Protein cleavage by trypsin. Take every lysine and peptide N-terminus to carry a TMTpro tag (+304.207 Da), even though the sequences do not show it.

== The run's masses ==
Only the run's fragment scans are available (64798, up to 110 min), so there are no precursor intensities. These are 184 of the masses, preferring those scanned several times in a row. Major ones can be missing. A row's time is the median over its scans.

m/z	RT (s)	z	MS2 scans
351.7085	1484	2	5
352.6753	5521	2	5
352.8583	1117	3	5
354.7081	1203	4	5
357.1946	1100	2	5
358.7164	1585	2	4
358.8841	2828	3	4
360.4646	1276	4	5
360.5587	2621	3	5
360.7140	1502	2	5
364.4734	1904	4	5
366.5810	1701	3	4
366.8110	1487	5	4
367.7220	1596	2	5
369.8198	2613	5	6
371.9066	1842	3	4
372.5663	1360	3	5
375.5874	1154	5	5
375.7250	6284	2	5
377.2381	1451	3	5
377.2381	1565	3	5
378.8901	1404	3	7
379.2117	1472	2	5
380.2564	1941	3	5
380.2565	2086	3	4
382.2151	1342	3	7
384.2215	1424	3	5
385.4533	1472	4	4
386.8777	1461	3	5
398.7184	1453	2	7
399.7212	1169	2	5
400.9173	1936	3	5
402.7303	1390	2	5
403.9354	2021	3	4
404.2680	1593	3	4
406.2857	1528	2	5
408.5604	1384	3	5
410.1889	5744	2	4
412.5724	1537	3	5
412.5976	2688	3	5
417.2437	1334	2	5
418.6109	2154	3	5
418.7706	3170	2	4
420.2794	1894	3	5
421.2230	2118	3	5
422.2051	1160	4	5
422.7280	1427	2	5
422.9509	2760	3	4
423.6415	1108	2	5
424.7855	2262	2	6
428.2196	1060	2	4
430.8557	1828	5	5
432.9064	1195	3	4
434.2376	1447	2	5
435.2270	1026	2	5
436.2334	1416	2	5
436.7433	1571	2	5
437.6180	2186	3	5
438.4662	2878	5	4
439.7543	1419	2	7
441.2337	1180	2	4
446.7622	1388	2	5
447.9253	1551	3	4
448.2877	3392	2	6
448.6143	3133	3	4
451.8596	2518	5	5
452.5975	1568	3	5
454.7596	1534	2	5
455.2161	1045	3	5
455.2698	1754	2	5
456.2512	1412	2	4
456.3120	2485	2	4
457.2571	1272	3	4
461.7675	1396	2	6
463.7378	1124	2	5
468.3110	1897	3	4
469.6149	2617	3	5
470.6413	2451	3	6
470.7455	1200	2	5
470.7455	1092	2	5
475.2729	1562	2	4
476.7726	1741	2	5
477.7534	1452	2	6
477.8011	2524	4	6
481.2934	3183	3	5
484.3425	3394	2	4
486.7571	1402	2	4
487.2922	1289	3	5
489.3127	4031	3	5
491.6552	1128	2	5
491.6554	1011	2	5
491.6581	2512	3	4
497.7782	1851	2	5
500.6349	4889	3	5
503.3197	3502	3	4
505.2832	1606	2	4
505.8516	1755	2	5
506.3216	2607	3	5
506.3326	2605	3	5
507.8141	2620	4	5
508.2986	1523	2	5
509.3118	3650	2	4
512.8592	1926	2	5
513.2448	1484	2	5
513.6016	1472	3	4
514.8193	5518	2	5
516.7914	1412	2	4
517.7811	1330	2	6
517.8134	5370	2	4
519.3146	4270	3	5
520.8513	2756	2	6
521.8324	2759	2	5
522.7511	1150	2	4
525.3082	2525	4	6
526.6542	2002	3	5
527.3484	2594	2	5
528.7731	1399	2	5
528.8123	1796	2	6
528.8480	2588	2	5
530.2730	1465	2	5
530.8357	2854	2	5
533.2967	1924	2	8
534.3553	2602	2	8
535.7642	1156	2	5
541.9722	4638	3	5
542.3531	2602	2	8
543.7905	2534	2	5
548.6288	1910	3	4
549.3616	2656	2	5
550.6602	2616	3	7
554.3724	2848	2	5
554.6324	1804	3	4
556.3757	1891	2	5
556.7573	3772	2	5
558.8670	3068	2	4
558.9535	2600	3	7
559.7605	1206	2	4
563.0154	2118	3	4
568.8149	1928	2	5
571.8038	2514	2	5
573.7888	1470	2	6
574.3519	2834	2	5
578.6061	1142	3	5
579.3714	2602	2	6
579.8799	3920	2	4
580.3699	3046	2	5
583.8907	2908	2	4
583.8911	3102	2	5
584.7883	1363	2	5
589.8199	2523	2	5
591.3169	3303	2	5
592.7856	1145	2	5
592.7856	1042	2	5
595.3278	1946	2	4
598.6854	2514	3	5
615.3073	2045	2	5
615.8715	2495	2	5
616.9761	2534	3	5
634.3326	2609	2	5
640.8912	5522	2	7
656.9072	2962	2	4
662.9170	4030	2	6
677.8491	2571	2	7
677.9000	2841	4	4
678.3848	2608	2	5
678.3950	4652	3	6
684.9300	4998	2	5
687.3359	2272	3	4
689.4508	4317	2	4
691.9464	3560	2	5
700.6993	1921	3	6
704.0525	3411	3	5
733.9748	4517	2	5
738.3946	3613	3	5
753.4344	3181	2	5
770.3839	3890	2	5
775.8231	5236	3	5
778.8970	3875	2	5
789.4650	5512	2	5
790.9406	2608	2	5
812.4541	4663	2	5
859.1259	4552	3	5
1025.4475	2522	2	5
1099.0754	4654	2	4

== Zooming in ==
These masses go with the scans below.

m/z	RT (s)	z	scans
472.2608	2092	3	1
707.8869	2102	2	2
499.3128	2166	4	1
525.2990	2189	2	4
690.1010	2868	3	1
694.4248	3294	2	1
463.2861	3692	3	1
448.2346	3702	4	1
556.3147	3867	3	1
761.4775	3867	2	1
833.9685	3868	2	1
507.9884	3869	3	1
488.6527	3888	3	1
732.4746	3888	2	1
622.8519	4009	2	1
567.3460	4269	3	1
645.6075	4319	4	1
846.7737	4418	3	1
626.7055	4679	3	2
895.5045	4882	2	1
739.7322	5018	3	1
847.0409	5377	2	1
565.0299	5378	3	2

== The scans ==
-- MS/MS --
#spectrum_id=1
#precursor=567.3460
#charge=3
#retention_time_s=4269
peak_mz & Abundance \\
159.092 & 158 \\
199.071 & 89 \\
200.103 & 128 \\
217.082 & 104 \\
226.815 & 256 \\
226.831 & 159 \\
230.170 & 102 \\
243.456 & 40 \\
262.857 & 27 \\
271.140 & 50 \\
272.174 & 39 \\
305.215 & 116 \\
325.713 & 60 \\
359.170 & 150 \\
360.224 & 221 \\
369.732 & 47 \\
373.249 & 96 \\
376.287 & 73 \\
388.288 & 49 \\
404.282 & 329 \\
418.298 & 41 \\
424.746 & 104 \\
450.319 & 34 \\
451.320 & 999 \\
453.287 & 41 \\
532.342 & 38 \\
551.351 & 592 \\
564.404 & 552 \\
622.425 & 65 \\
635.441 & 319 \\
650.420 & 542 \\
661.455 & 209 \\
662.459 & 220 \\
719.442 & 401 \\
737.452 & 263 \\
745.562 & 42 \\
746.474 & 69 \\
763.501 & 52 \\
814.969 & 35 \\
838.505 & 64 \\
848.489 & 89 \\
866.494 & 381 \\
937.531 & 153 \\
Ranking:
#1 VFVSEAQAIK (almost certain)
Labelled peaks:
mz,ion
451.320,y1
564.404,y2
635.441,y3
763.501,y4
404.282,b1
551.351,b2
650.420,b3
737.452,b4
866.494,b5
937.531,b6
746.474,y4-17
719.442,b4-18
848.489,b5-18
376.287,a1
622.425,a3
838.505,a5
199.071,internal SE-18
200.103,internal AQ
217.082,internal SE
271.140,internal AQA
305.215,cleaved tag

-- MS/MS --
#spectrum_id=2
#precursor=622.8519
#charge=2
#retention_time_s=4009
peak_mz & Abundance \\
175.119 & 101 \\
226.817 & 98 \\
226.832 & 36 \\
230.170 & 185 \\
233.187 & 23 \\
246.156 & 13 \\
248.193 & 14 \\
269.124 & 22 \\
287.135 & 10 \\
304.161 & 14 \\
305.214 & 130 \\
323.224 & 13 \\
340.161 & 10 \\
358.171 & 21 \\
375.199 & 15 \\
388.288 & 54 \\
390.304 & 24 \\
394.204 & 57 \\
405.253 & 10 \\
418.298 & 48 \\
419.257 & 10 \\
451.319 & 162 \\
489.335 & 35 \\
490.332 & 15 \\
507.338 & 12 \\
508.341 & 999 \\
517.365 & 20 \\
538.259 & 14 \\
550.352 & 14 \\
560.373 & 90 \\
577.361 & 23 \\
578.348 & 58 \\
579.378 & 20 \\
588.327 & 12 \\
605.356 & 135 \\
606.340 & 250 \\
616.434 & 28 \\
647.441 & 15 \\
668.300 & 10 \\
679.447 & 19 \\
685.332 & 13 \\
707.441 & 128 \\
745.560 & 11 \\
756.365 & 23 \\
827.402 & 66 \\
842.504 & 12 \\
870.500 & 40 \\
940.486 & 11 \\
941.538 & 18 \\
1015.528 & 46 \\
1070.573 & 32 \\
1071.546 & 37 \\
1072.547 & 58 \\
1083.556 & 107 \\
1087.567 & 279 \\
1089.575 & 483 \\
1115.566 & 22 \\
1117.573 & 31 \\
Ranking:
#1 LAAFYAER (almost certain)
Labelled peaks:
mz,ion
175.119,y1
304.161,y2
375.199,y3
538.259,y4
685.332,y5
756.365,y6
827.402,y7
418.298,b1
489.335,b2
560.373,b3
707.441,b4
870.500,b5
941.538,b6
1070.573,b7
287.135,y2-17
358.171,y3-17
668.300,y5-17
390.304,a1
679.447,a4
842.504,a5
305.214,cleaved tag

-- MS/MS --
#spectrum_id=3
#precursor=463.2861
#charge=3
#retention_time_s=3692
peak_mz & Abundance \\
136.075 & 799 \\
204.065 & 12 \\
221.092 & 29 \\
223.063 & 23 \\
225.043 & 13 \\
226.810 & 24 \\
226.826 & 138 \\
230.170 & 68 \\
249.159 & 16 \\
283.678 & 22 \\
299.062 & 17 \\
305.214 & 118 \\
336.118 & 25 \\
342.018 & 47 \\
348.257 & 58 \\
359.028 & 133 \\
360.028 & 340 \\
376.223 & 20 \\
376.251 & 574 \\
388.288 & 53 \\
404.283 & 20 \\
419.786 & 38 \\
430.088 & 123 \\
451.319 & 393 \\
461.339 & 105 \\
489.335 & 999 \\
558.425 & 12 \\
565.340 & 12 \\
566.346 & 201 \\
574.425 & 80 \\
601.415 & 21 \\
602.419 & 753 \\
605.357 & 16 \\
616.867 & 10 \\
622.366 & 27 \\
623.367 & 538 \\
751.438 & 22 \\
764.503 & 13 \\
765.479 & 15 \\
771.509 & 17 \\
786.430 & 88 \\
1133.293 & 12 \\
Ranking:
#1 AILYGDK (almost certain)
Labelled peaks:
mz,ion
451.319,y1
566.346,y2
283.678,y2^2
623.367,y3
786.430,y4
376.251,b1
489.335,b2
602.419,b3
765.479,b4
605.357,y3-18
348.257,a1
461.339,a2
574.425,a3
221.092,internal YG
336.118,internal YGD
136.075,Imm-Y
305.214,cleaved tag

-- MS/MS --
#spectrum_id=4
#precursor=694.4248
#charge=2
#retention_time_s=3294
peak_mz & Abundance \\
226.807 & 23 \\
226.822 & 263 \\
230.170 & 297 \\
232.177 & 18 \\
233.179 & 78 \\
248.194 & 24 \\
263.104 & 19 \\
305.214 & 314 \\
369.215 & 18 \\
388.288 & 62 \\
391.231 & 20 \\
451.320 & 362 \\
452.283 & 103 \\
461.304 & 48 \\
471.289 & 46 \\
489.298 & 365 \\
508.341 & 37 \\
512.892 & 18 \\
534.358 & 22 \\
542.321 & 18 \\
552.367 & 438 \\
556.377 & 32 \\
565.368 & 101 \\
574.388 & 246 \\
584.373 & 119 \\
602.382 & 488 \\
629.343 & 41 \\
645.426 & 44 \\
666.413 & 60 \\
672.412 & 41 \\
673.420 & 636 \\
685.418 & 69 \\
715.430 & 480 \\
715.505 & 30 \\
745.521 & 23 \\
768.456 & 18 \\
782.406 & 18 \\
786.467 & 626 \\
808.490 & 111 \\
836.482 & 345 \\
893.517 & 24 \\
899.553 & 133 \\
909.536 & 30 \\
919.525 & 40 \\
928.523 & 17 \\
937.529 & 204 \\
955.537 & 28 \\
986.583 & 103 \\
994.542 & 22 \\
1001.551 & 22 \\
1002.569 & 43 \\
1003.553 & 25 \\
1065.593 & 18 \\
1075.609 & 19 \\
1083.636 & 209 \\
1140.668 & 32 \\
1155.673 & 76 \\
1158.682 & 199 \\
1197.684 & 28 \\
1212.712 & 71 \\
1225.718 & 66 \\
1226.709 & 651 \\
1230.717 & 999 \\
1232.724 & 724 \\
Ranking:
#1 PSIAYTK (almost certain)
Labelled peaks:
mz,ion
451.320,y1
552.367,y2
715.430,y3
786.467,y4
899.553,y5
986.583,y6
489.298,b2
602.382,b3
673.420,b4
836.482,b5
937.529,b6
534.358,y2-18
768.456,y4-18
471.289,b2-18
584.373,b3-18
919.525,b6-18
461.304,a2
574.388,a3
645.426,a4
808.490,a5
909.536,a6
685.418,precursor-18^2
305.214,cleaved tag

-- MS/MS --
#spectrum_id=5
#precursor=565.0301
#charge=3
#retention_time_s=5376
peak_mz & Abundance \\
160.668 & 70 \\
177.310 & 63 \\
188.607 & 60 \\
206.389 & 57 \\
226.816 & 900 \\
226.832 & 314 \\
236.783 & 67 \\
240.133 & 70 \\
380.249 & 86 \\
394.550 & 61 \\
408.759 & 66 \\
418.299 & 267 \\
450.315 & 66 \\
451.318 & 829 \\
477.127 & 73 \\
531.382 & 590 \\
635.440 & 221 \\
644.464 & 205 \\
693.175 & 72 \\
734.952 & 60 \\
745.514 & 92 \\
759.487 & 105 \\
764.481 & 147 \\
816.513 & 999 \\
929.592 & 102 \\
Ranking:
#1 LIIDGIEALK (almost certain)
Labelled peaks:
mz,ion
451.318,y1
635.440,y3
764.481,y4
418.299,b1
531.382,b2
644.464,b3
759.487,b4
816.513,b5
929.592,b6

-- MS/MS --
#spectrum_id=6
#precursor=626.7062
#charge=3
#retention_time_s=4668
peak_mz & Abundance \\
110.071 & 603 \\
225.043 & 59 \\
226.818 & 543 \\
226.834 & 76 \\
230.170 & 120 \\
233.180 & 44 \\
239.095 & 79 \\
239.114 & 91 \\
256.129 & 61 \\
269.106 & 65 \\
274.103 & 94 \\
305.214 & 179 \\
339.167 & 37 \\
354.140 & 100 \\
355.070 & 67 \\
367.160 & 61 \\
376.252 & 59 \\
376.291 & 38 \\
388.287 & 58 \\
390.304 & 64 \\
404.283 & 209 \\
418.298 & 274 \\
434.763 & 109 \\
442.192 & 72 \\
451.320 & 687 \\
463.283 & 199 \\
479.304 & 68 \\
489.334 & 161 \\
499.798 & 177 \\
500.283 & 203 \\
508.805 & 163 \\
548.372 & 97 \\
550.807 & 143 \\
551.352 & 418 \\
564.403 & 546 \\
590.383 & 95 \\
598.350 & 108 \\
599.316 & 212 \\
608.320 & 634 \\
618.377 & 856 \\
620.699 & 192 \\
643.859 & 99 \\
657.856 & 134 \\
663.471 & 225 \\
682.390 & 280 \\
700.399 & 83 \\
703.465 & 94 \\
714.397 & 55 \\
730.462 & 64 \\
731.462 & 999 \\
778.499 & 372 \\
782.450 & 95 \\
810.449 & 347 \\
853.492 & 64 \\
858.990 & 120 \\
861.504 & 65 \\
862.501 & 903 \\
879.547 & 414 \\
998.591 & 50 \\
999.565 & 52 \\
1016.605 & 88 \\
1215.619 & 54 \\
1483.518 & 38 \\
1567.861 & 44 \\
Ranking:
#1 IAEIMHTDVLK (almost certain)
Labelled peaks:
mz,ion
451.320,y1
564.403,y2
663.471,y3
778.499,y4
879.547,y5
1016.605,y6
508.805,y6^2
418.298,b1
489.334,b2
618.377,b3
731.462,b4
862.501,b5
999.565,b6
500.283,b6^2
550.807,b7^2
608.320,b8^2
657.856,b9^2
714.397,b10^2
998.591,y6-18
499.798,y6-18^2
599.316,b8-18^2
390.304,a1
590.383,a3
703.465,a4
620.699,precursor-18^3
239.114,internal HT
269.106,internal MH
354.140,internal HTD
110.071,Imm-H
305.214,cleaved tag

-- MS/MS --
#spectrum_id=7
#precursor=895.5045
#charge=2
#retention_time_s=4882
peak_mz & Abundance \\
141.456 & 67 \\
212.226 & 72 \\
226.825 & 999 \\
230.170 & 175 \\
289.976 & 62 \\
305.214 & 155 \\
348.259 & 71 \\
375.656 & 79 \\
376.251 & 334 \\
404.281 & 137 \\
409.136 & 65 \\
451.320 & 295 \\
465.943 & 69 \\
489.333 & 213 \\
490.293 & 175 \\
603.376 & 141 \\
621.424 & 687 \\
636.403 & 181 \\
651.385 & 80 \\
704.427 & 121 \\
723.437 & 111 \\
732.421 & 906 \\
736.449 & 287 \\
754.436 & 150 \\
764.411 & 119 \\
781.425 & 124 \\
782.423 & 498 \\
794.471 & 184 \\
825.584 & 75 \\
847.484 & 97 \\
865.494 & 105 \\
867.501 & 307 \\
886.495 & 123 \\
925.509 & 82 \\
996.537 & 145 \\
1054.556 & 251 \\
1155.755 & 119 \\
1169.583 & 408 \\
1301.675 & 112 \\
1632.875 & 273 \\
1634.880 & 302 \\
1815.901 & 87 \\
Ranking:
#1 AIFSAMEN[Deamidated]GLK (almost certain)
Labelled peaks:
mz,ion
451.320,y1
621.424,y3
736.449,y4
865.494,y5
996.537,y6
1301.675,y9
376.251,b1
489.333,b2
636.403,b3
723.437,b4
794.471,b5
925.509,b6
1054.556,b7
1169.583,b8
847.484,y5-18
348.259,a1
886.495,precursor-18^2
305.214,cleaved tag

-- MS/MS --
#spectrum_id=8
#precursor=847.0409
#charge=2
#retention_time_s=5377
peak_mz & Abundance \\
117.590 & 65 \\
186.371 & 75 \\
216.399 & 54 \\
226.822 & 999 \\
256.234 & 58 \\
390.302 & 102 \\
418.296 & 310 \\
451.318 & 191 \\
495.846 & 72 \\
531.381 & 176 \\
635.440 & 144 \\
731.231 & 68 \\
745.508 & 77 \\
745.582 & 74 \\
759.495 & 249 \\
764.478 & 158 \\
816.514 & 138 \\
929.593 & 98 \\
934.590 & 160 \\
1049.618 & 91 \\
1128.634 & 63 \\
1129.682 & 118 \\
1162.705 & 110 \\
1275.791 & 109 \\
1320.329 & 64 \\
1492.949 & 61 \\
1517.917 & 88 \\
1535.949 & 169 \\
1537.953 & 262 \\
The same neutral mass as scan 5, in a different charge state and at about the same time. Shared peaks include that scan's b1, b2, b4, b5, b6, y1, y3 and y4.
Ranking:
#1 LIIDGIEALK (almost certain)
Labelled peaks:
mz,ion
451.318,y1
635.440,y3
764.478,y4
934.590,y6
1049.618,y7
1162.705,y8
1275.791,y9
418.296,b1
531.381,b2
759.495,b4
816.514,b5
929.593,b6
1129.682,b8
390.302,a1

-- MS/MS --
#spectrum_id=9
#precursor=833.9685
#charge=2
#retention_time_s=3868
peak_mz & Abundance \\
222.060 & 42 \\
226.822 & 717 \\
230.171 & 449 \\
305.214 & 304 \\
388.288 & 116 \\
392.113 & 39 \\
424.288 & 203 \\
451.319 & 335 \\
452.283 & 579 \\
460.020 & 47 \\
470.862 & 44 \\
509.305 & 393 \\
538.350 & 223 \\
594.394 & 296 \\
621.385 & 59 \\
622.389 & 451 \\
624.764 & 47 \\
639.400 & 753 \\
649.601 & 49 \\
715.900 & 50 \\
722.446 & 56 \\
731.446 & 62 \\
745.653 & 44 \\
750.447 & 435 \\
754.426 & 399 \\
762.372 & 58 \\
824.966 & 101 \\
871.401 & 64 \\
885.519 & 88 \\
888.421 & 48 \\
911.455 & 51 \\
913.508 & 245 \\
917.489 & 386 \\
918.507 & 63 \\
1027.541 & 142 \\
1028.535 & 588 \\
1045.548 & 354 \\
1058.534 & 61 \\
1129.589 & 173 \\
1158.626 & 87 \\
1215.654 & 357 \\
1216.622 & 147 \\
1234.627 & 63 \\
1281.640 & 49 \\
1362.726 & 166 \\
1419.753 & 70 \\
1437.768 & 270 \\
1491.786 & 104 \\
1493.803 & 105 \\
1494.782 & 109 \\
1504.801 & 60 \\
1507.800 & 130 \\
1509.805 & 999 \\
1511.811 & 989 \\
Ranking:
#1 FGIQYDTSK (almost certain)
Labelled peaks:
mz,ion
451.319,y1
538.350,y2
639.400,y3
754.426,y4
917.489,y5
1045.548,y6
1158.626,y7
1215.654,y8
452.283,b1
509.305,b2
622.389,b3
750.447,b4
913.508,b5
1028.535,b6
1129.589,b7
1216.622,b8
621.385,y3-18
1027.541,y6-18
424.288,a1
594.394,a3
885.519,a5
824.966,precursor-18^2
305.214,cleaved tag

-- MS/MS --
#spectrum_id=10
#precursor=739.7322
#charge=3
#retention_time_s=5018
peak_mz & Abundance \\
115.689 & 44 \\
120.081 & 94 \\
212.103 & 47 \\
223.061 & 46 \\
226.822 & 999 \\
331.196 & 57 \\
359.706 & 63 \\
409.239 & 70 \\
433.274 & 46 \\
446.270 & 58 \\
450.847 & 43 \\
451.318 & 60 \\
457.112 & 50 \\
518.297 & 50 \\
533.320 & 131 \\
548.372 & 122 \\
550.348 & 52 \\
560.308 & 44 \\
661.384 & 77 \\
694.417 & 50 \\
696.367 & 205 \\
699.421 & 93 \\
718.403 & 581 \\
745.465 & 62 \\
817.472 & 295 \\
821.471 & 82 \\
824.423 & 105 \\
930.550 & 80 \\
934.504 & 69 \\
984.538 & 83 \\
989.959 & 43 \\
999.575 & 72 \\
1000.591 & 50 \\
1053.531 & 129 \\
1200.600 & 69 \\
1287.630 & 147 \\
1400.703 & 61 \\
Ranking:
#1 LDQGVLSFTQQYSTGLR (almost certain)
Labelled peaks:
mz,ion
446.270,y4
696.367,y6
824.423,y7
1053.531,y9
1200.600,y10
1287.630,y11
1400.703,y12
533.320,b2
661.384,b3
718.403,b4
817.472,b5
930.550,b6
999.575,b7-18
120.081,Imm-F

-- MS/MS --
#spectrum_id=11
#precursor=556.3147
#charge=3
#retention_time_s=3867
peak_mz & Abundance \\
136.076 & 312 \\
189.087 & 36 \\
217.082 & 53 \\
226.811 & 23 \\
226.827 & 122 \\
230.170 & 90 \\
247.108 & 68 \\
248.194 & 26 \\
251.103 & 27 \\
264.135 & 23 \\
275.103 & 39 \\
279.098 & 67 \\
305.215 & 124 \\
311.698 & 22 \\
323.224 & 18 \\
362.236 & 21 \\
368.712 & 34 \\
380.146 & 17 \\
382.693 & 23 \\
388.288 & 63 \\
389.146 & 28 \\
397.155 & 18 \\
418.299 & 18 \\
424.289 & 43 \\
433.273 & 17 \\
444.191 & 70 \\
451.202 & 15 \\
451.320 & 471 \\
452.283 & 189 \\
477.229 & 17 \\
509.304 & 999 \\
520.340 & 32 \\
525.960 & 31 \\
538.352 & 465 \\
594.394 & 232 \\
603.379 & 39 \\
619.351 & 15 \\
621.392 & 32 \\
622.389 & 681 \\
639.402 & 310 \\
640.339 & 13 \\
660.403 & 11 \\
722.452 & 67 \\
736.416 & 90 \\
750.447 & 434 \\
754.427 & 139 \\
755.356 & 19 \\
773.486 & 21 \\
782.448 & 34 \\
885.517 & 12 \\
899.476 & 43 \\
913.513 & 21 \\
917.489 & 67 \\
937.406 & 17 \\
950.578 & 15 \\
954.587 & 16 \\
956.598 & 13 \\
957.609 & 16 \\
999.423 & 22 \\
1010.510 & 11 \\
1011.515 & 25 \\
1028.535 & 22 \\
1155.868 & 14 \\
Same neutral mass as scan 9, in a different charge state and at about the same time. The peaks in common include scan 9's b4, b5, b6, y1, y2, y3, y4 and y5.
Ranking:
#1 FGIQYDTSK (almost certain)
Labelled peaks:
mz,ion
451.320,y1
538.352,y2
639.402,y3
754.427,y4
917.489,y5
452.283,b1
509.304,b2
622.389,b3
750.447,b4
913.513,b5
1028.535,b6
520.340,y2-18
621.392,y3-18
736.416,y4-18
368.712,y4-18^2
899.476,y5-18
1011.515,b6-17
424.289,a1
594.394,a3
722.452,a4
885.517,a5
189.087,internal TS
217.082,internal DT
251.103,internal YD-28
279.098,internal YD
380.146,internal YDT
136.076,Imm-Y
305.215,cleaved tag

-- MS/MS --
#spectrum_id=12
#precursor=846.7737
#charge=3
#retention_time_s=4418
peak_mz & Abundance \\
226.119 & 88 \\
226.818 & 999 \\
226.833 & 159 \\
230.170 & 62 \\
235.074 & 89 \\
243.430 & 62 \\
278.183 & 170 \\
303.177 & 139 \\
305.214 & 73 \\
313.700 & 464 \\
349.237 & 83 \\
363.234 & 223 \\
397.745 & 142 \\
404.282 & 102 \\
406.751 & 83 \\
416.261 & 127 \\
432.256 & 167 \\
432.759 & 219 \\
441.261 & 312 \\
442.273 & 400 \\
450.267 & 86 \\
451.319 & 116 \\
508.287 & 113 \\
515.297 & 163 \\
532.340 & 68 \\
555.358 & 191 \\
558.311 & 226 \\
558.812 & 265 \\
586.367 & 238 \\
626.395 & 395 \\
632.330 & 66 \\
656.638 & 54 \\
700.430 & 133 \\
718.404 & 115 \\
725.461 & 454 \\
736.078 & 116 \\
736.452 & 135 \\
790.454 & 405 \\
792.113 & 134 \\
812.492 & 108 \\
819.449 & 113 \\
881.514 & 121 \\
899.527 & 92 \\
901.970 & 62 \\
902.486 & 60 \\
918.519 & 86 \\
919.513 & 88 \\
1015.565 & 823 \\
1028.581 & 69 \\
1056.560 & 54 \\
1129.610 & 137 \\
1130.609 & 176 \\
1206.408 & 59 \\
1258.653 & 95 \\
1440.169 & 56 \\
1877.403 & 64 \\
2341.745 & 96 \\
Ranking:
#1 HLAVSSFSM[Oxidation]ENPQGFGLLQR (more likely than not)
#2 HLAVSSYAM[Oxidation]ENPQGFGLLQR (less likely)
The fragments do not clearly separate these candidates.
Labelled peaks, taking the likeliest candidate:
mz,ion
303.177,y2
416.261,y3
586.367,y5
790.454,y7
918.519,y8
1015.565,y9
508.287,y9^2
1129.610,y10
1258.653,y11
442.273,b1
555.358,b2
278.183,b2^2
626.395,b3
313.700,b3^2
725.461,b4
363.234,b4^2
812.492,b5
406.751,b5^2
899.527,b6
450.267,b6^2
397.745,b5-18^2
881.514,b6-18
441.261,b6-18^2
1028.581,b7-18
558.311,b8-18^2
226.119,internal PQ
235.074,internal SM[Oxidation]
305.214,cleaved tag
558.812,b8-18^2 M+1
1130.609,y10 M+1

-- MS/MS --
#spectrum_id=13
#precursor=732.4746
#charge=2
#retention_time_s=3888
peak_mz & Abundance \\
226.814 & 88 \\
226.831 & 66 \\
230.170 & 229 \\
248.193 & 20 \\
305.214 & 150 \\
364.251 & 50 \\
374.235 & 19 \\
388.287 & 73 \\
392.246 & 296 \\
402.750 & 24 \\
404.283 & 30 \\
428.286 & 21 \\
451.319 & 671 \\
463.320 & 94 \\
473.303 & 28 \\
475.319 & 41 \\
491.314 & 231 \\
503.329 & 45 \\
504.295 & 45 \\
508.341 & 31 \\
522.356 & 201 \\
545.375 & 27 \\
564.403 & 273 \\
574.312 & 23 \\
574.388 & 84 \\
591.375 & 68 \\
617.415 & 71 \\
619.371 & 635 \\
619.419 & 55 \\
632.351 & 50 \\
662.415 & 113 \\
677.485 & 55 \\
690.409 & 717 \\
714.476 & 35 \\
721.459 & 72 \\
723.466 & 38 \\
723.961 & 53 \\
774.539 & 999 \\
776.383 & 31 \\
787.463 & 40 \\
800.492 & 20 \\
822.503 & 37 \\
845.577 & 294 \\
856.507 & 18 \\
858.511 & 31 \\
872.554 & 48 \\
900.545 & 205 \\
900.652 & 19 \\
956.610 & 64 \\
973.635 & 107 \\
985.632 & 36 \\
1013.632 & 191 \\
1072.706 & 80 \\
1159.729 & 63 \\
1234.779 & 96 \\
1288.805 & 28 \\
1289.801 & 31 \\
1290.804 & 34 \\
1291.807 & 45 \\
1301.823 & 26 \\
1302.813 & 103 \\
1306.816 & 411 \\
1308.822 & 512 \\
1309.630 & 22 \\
Ranking:
#1 SVQAPLLK (almost certain)
Labelled peaks:
mz,ion
451.319,y1
564.403,y2
677.485,y3
774.539,y4
845.577,y5
973.635,y6
1072.706,y7
392.246,b1
491.314,b2
619.371,b3
690.409,b4
787.463,b5
900.545,b6
1013.632,b7
956.610,y6-17
473.303,b2-18
364.251,a1
463.320,a2
591.375,a3
662.415,a4
872.554,a6
985.632,a7
723.466,precursor-18^2
723.961,precursor-17^2
305.214,cleaved tag

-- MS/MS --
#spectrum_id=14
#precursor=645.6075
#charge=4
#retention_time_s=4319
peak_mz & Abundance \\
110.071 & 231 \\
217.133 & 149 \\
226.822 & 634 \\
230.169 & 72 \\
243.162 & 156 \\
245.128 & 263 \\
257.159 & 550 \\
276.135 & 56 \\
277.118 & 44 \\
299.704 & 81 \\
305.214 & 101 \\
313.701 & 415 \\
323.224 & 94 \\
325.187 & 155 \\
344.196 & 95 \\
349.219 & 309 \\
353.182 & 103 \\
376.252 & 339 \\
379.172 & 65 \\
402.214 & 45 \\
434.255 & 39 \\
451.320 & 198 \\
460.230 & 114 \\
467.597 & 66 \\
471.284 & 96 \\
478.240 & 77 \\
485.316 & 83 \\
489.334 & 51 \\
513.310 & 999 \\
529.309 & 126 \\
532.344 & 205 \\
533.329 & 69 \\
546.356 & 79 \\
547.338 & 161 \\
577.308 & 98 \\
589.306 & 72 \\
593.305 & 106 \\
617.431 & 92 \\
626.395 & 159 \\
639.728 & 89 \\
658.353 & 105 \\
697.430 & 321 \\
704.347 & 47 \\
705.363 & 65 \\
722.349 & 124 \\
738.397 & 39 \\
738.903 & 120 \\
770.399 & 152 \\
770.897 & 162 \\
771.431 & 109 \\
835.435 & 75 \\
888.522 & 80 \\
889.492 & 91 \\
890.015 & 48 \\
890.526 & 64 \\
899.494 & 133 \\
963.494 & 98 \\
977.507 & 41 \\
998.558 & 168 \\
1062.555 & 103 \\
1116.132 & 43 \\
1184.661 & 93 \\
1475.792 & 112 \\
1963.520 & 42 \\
Ranking:
#1 AHLAPFVPGHSVVQIEGM[Oxidation]LTR (almost certain)
Labelled peaks:
mz,ion
593.305,y5
722.349,y6
835.435,y7
963.494,y8
1062.555,y9
770.399,y14^2
977.507,y18^2
376.252,b1
513.310,b2
257.159,b2^2
626.395,b3
313.701,b3^2
697.430,b4
349.219,b4^2
471.284,b6^2
529.309,y5-64
658.353,y6-64
771.431,y7-64
899.494,y8-64
998.558,y9-64
1184.661,y11-64
1475.792,y14-64
738.397,y14-64^2
485.316,a2
217.133,internal PF-28
245.128,internal PF
344.196,internal PFV
379.172,internal PGHS
478.240,internal PGHSV
577.308,internal PGHSVV
110.071,Imm-H
305.214,cleaved tag
770.897,y14^2 M+1

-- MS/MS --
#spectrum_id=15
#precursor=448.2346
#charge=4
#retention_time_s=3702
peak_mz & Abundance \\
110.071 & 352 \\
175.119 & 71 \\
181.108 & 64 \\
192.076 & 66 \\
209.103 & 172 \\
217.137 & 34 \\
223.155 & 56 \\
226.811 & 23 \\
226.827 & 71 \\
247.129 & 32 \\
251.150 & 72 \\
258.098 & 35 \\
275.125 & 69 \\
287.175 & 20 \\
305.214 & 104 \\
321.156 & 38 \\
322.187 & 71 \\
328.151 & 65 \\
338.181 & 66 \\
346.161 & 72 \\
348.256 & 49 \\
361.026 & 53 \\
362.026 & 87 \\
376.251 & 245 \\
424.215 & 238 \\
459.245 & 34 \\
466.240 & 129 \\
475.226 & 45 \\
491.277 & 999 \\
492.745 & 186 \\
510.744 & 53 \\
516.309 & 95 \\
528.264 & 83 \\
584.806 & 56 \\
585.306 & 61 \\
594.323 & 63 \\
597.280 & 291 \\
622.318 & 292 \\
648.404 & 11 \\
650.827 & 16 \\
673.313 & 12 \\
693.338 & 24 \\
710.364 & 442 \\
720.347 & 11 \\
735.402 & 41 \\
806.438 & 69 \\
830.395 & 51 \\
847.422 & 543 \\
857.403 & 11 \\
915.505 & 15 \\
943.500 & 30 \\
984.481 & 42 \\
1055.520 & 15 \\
Ranking:
#1 ADMLAHHLMQYR (almost certain)
Labelled peaks:
mz,ion
175.119,y1
338.181,y2
466.240,y3
597.280,y4
710.364,y5
847.422,y6
424.215,y6^2
984.481,y7
492.745,y7^2
1055.520,y8
528.264,y8^2
584.806,y9^2
376.251,b1
491.277,b2
622.318,b3
735.402,b4
806.438,b5
943.500,b6
321.156,y2-17
693.338,y5-17
830.395,y6-17
348.256,a1
594.323,a3
915.505,a6
181.108,internal AH-28
209.103,internal AH
223.155,internal HL-28
247.129,internal HH-28
251.150,internal HL
275.125,internal HH
322.187,internal LAH
346.161,internal AHH
459.245,internal LAHH
110.071,Imm-H
305.214,cleaved tag
585.306,y9^2 M+1

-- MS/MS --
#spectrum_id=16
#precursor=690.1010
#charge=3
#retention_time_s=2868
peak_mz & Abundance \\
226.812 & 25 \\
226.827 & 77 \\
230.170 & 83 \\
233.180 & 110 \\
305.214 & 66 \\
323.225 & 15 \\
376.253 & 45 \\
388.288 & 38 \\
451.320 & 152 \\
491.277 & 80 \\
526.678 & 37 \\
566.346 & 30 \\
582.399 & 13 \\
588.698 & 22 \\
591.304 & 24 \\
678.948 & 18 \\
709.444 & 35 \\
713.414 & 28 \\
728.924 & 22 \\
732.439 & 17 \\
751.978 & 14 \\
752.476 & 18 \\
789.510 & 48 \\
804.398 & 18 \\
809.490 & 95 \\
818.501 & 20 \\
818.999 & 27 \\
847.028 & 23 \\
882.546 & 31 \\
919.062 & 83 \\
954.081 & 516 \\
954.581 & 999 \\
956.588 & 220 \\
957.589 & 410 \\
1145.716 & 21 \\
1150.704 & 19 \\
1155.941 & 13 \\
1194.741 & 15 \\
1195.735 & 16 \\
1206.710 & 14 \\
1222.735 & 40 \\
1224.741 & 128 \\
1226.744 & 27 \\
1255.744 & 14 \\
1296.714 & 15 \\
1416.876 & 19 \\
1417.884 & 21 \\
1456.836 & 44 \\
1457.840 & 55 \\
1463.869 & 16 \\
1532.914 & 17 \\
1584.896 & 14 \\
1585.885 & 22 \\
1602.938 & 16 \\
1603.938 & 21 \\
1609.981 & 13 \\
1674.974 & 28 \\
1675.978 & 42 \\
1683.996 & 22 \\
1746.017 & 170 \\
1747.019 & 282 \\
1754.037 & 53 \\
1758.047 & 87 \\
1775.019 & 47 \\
Ranking:
#1 ADKKFDK (highly likely)
Labelled peaks:
mz,ion
451.320,y1
566.346,y2
713.414,y3
1145.716,y4
789.510,y5^2
526.678,y5^3
847.028,y6^2
376.253,b1
491.277,b2
751.978,b5^2
809.490,b6^2
305.214,cleaved tag
752.476,b5^2 M+1

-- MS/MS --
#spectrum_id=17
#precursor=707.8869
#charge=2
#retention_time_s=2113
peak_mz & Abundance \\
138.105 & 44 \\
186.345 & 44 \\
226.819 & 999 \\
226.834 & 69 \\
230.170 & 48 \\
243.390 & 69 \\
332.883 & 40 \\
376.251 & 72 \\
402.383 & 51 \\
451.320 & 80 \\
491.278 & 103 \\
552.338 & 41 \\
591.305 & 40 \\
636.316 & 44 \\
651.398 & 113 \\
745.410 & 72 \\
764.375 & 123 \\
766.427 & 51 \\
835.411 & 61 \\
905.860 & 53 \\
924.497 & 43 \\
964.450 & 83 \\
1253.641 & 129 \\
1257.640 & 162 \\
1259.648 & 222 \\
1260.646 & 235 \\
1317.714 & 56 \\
Ranking:
#1 ADSADAEK (almost certain)
Labelled peaks:
mz,ion
451.320,y1
651.398,y3
766.427,y4
924.497,y6
376.251,b1
491.278,b2
764.375,b5
835.411,b6
964.450,b7

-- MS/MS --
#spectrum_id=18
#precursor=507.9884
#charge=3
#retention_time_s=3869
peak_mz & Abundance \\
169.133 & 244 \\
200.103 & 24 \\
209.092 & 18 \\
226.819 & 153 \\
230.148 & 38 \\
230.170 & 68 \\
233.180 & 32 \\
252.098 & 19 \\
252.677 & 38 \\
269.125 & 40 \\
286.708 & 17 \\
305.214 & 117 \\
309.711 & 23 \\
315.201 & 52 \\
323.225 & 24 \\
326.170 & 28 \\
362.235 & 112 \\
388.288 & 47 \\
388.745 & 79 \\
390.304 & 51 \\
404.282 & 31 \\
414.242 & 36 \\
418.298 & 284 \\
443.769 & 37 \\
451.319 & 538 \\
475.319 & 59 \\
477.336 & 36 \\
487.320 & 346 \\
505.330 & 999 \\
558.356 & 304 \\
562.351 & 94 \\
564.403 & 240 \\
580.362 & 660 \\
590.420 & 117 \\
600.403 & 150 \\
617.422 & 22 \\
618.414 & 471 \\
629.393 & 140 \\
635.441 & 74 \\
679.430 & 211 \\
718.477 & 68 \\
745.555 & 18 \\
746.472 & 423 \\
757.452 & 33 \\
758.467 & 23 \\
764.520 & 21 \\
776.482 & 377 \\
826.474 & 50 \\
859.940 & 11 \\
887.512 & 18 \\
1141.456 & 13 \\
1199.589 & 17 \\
Ranking:
#1 LSIQPVEK (almost certain)
Labelled peaks:
mz,ion
451.319,y1
580.362,y2
679.430,y3
776.482,y4
388.745,y4^2
418.298,b1
505.330,b2
618.414,b3
746.472,b4
562.351,y2-18
758.467,y4-18
887.512,y5-17
443.769,y5-18^2
487.320,b2-18
600.403,b3-18
390.304,a1
477.336,a2
590.420,a3
718.477,a4
326.170,internal PVE
305.214,cleaved tag
Likely also present: GPVAQSILK/3 at m/z 507.66, with b3 558.356, y2 564.403, b4 629.393, b5 757.452, y4 764.520

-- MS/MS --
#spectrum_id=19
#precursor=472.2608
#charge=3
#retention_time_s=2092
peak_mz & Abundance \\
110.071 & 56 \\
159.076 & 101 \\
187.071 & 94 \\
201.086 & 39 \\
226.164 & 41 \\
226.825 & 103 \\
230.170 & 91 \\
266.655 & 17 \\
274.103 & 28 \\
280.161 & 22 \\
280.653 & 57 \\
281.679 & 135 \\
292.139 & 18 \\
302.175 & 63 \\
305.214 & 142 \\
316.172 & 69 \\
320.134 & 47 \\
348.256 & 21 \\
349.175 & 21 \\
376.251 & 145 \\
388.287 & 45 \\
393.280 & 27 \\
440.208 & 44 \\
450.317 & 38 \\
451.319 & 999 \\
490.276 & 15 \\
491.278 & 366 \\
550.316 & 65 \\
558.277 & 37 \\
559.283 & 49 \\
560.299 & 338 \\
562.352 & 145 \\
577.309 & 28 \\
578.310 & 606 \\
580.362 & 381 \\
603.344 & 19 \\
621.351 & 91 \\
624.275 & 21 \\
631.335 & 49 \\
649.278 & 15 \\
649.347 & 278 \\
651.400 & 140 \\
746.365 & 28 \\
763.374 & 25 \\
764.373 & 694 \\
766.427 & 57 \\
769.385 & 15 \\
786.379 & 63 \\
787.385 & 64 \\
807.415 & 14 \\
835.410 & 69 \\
Same neutral mass as scan 17, at another charge and at about the same time. Shared peaks include scan 17's b1, b2, b5, b6, y1, y3 and y4.
Ranking:
#1 ADSADAEK (almost certain)
Labelled peaks:
mz,ion
451.319,y1
226.164,y1^2
580.362,y2
651.400,y3
766.427,y4
376.251,b1
491.278,b2
578.310,b3
649.347,b4
764.373,b5
835.410,b6
562.352,y2-18
281.679,y2-18^2
560.299,b3-18
631.335,b4-18
746.365,b5-18
348.256,a1
550.316,a3
621.351,a4
807.415,a6
159.076,internal SA
187.071,internal AD
201.086,internal AE
274.103,internal DSA
305.214,cleaved tag

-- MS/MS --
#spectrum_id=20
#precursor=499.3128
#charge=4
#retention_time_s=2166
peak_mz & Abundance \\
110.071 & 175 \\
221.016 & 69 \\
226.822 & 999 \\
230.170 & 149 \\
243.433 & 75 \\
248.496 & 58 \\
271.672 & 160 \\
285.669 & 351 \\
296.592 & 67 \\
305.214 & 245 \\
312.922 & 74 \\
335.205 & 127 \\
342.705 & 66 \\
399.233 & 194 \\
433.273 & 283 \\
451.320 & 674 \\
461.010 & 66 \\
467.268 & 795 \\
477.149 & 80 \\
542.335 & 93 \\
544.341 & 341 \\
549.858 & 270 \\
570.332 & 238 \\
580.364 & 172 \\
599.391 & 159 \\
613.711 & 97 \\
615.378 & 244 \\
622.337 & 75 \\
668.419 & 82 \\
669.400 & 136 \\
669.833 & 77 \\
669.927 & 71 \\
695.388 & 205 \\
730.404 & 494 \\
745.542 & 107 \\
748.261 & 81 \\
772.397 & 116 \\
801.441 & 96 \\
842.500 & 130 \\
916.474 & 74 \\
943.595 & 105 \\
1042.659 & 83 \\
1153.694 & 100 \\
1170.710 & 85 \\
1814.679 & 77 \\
Ranking:
#1 QHVQVSQKK (almost certain)
Labelled peaks:
mz,ion
451.320,y1
549.858,y4^2
599.391,y5^2
433.273,b1
570.332,b2
285.669,b2^2
669.400,b3
335.205,b3^2
399.233,b4^2
542.335,a2
110.071,Imm-H
305.214,cleaved tag

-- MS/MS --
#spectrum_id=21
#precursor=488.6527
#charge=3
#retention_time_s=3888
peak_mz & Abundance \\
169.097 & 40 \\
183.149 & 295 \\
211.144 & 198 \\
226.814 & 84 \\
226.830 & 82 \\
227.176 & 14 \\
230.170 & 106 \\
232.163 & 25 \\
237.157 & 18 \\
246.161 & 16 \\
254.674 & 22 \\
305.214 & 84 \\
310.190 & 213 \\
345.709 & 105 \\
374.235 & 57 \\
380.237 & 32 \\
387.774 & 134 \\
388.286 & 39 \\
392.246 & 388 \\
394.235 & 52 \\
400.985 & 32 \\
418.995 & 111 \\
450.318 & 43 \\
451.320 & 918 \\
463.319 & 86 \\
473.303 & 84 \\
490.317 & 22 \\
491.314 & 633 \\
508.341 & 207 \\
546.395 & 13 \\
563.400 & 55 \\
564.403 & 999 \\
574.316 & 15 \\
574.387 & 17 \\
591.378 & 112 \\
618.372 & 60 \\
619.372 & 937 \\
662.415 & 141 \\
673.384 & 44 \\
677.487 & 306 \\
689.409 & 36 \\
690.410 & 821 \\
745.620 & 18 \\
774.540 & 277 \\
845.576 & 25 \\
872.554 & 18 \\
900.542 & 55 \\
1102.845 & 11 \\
Same neutral mass as scan 13, in a different charge state and at about the same time. The peaks in common include scan 13's b3, b4, b6, y1, y2, y3, y4 and y5.
Ranking:
#1 SVQAPLLK (almost certain)
Labelled peaks:
mz,ion
451.320,y1
564.403,y2
677.487,y3
774.540,y4
387.774,y4^2
845.576,y5
392.246,b1
491.314,b2
619.372,b3
690.410,b4
900.542,b6
546.395,y2-18
473.303,b2-18
673.384,b4-17
463.319,a2
591.378,a3
662.415,a4
872.554,a6
169.097,internal AP
183.149,internal PL-28
211.144,internal PL
227.176,internal LL
305.214,cleaved tag

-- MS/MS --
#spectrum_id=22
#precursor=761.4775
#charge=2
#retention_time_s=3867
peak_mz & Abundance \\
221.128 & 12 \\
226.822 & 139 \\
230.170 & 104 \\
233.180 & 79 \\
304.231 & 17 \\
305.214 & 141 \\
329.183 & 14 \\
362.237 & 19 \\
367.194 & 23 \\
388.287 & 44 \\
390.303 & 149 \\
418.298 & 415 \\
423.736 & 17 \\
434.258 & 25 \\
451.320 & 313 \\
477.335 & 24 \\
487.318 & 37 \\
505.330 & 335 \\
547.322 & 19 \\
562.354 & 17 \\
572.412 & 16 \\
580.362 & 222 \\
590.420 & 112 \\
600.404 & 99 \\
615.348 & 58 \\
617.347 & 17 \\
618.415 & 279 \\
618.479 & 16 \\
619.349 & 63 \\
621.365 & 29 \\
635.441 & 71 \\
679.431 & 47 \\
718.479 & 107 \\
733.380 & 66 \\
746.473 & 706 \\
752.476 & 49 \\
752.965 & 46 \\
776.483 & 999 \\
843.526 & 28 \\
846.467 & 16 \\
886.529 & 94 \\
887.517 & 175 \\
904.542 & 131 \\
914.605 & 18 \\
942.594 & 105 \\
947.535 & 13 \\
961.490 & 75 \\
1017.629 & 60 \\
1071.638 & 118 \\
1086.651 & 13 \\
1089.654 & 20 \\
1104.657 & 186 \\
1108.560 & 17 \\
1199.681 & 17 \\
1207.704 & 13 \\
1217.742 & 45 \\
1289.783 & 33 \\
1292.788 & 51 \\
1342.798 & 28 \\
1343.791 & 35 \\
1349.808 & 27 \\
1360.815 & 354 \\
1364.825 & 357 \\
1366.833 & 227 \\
Same neutral mass as scan 18, in a different charge state and at about the same time. The peaks in common include scan 18's b1, b2, b3, b4, y1, y2, y3 and y4.
Ranking:
#1 LSIQPVEK (almost certain)
Labelled peaks:
mz,ion
451.320,y1
580.362,y2
679.431,y3
776.483,y4
904.542,y5
1017.629,y6
1104.657,y7
418.298,b1
505.330,b2
618.415,b3
746.473,b4
843.526,b5
942.594,b6
1071.638,b7
562.354,y2-18
886.529,y5-18
887.517,y5-17
1086.651,y7-18
487.318,b2-18
600.404,b3-18
390.303,a1
477.335,a2
590.420,a3
718.479,a4
914.605,a6
752.476,precursor-18^2
752.965,precursor-17^2
329.183,internal SIQ
305.214,cleaved tag

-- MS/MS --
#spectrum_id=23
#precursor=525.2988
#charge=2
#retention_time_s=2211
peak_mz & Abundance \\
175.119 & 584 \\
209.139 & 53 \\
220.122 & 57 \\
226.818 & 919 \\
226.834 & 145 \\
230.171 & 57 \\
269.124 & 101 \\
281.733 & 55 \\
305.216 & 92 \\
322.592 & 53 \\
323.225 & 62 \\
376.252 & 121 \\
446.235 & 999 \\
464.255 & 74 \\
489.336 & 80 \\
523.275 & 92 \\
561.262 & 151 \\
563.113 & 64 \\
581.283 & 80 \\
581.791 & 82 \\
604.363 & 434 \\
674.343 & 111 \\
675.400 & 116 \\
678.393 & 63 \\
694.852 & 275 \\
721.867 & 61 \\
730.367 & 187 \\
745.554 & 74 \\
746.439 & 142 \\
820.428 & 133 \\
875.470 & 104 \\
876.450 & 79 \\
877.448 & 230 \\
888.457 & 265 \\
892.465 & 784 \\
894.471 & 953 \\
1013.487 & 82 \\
Ranking:
#1 AIDAAER (almost certain)
Labelled peaks:
mz,ion
175.119,y1
446.235,y4
561.262,y5
674.343,y6
376.252,b1
489.336,b2
604.363,b3
675.400,b4
746.439,b5
305.216,cleaved tag

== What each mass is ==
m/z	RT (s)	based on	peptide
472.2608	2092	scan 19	ADSADAEK
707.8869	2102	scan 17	ADSADAEK
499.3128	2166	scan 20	QHVQVSQKK
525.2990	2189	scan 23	AIDAAER
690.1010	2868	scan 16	ADKKFDK
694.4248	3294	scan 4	PSIAYTK
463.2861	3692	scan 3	AILYGDK
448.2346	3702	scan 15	ADMLAHHLMQYR
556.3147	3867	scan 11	FGIQYDTSK
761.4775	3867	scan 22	LSIQPVEK
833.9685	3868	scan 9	FGIQYDTSK
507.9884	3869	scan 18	LSIQPVEK
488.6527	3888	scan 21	SVQAPLLK
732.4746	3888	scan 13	SVQAPLLK
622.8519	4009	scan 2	LAAFYAER
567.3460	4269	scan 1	VFVSEAQAIK
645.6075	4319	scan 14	AHLAPFVPGHSVVQIEGM[Oxidation]LTR
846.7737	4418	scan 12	HLAVSSFSM[Oxidation]ENPQGFGLLQR (uncertain)
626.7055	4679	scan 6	IAEIMHTDVLK
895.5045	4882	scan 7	AIFSAMEN[Deamidated]GLK
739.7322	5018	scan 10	LDQGVLSFTQQYSTGLR
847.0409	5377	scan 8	LIIDGIEALK
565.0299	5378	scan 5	LIIDGIEALK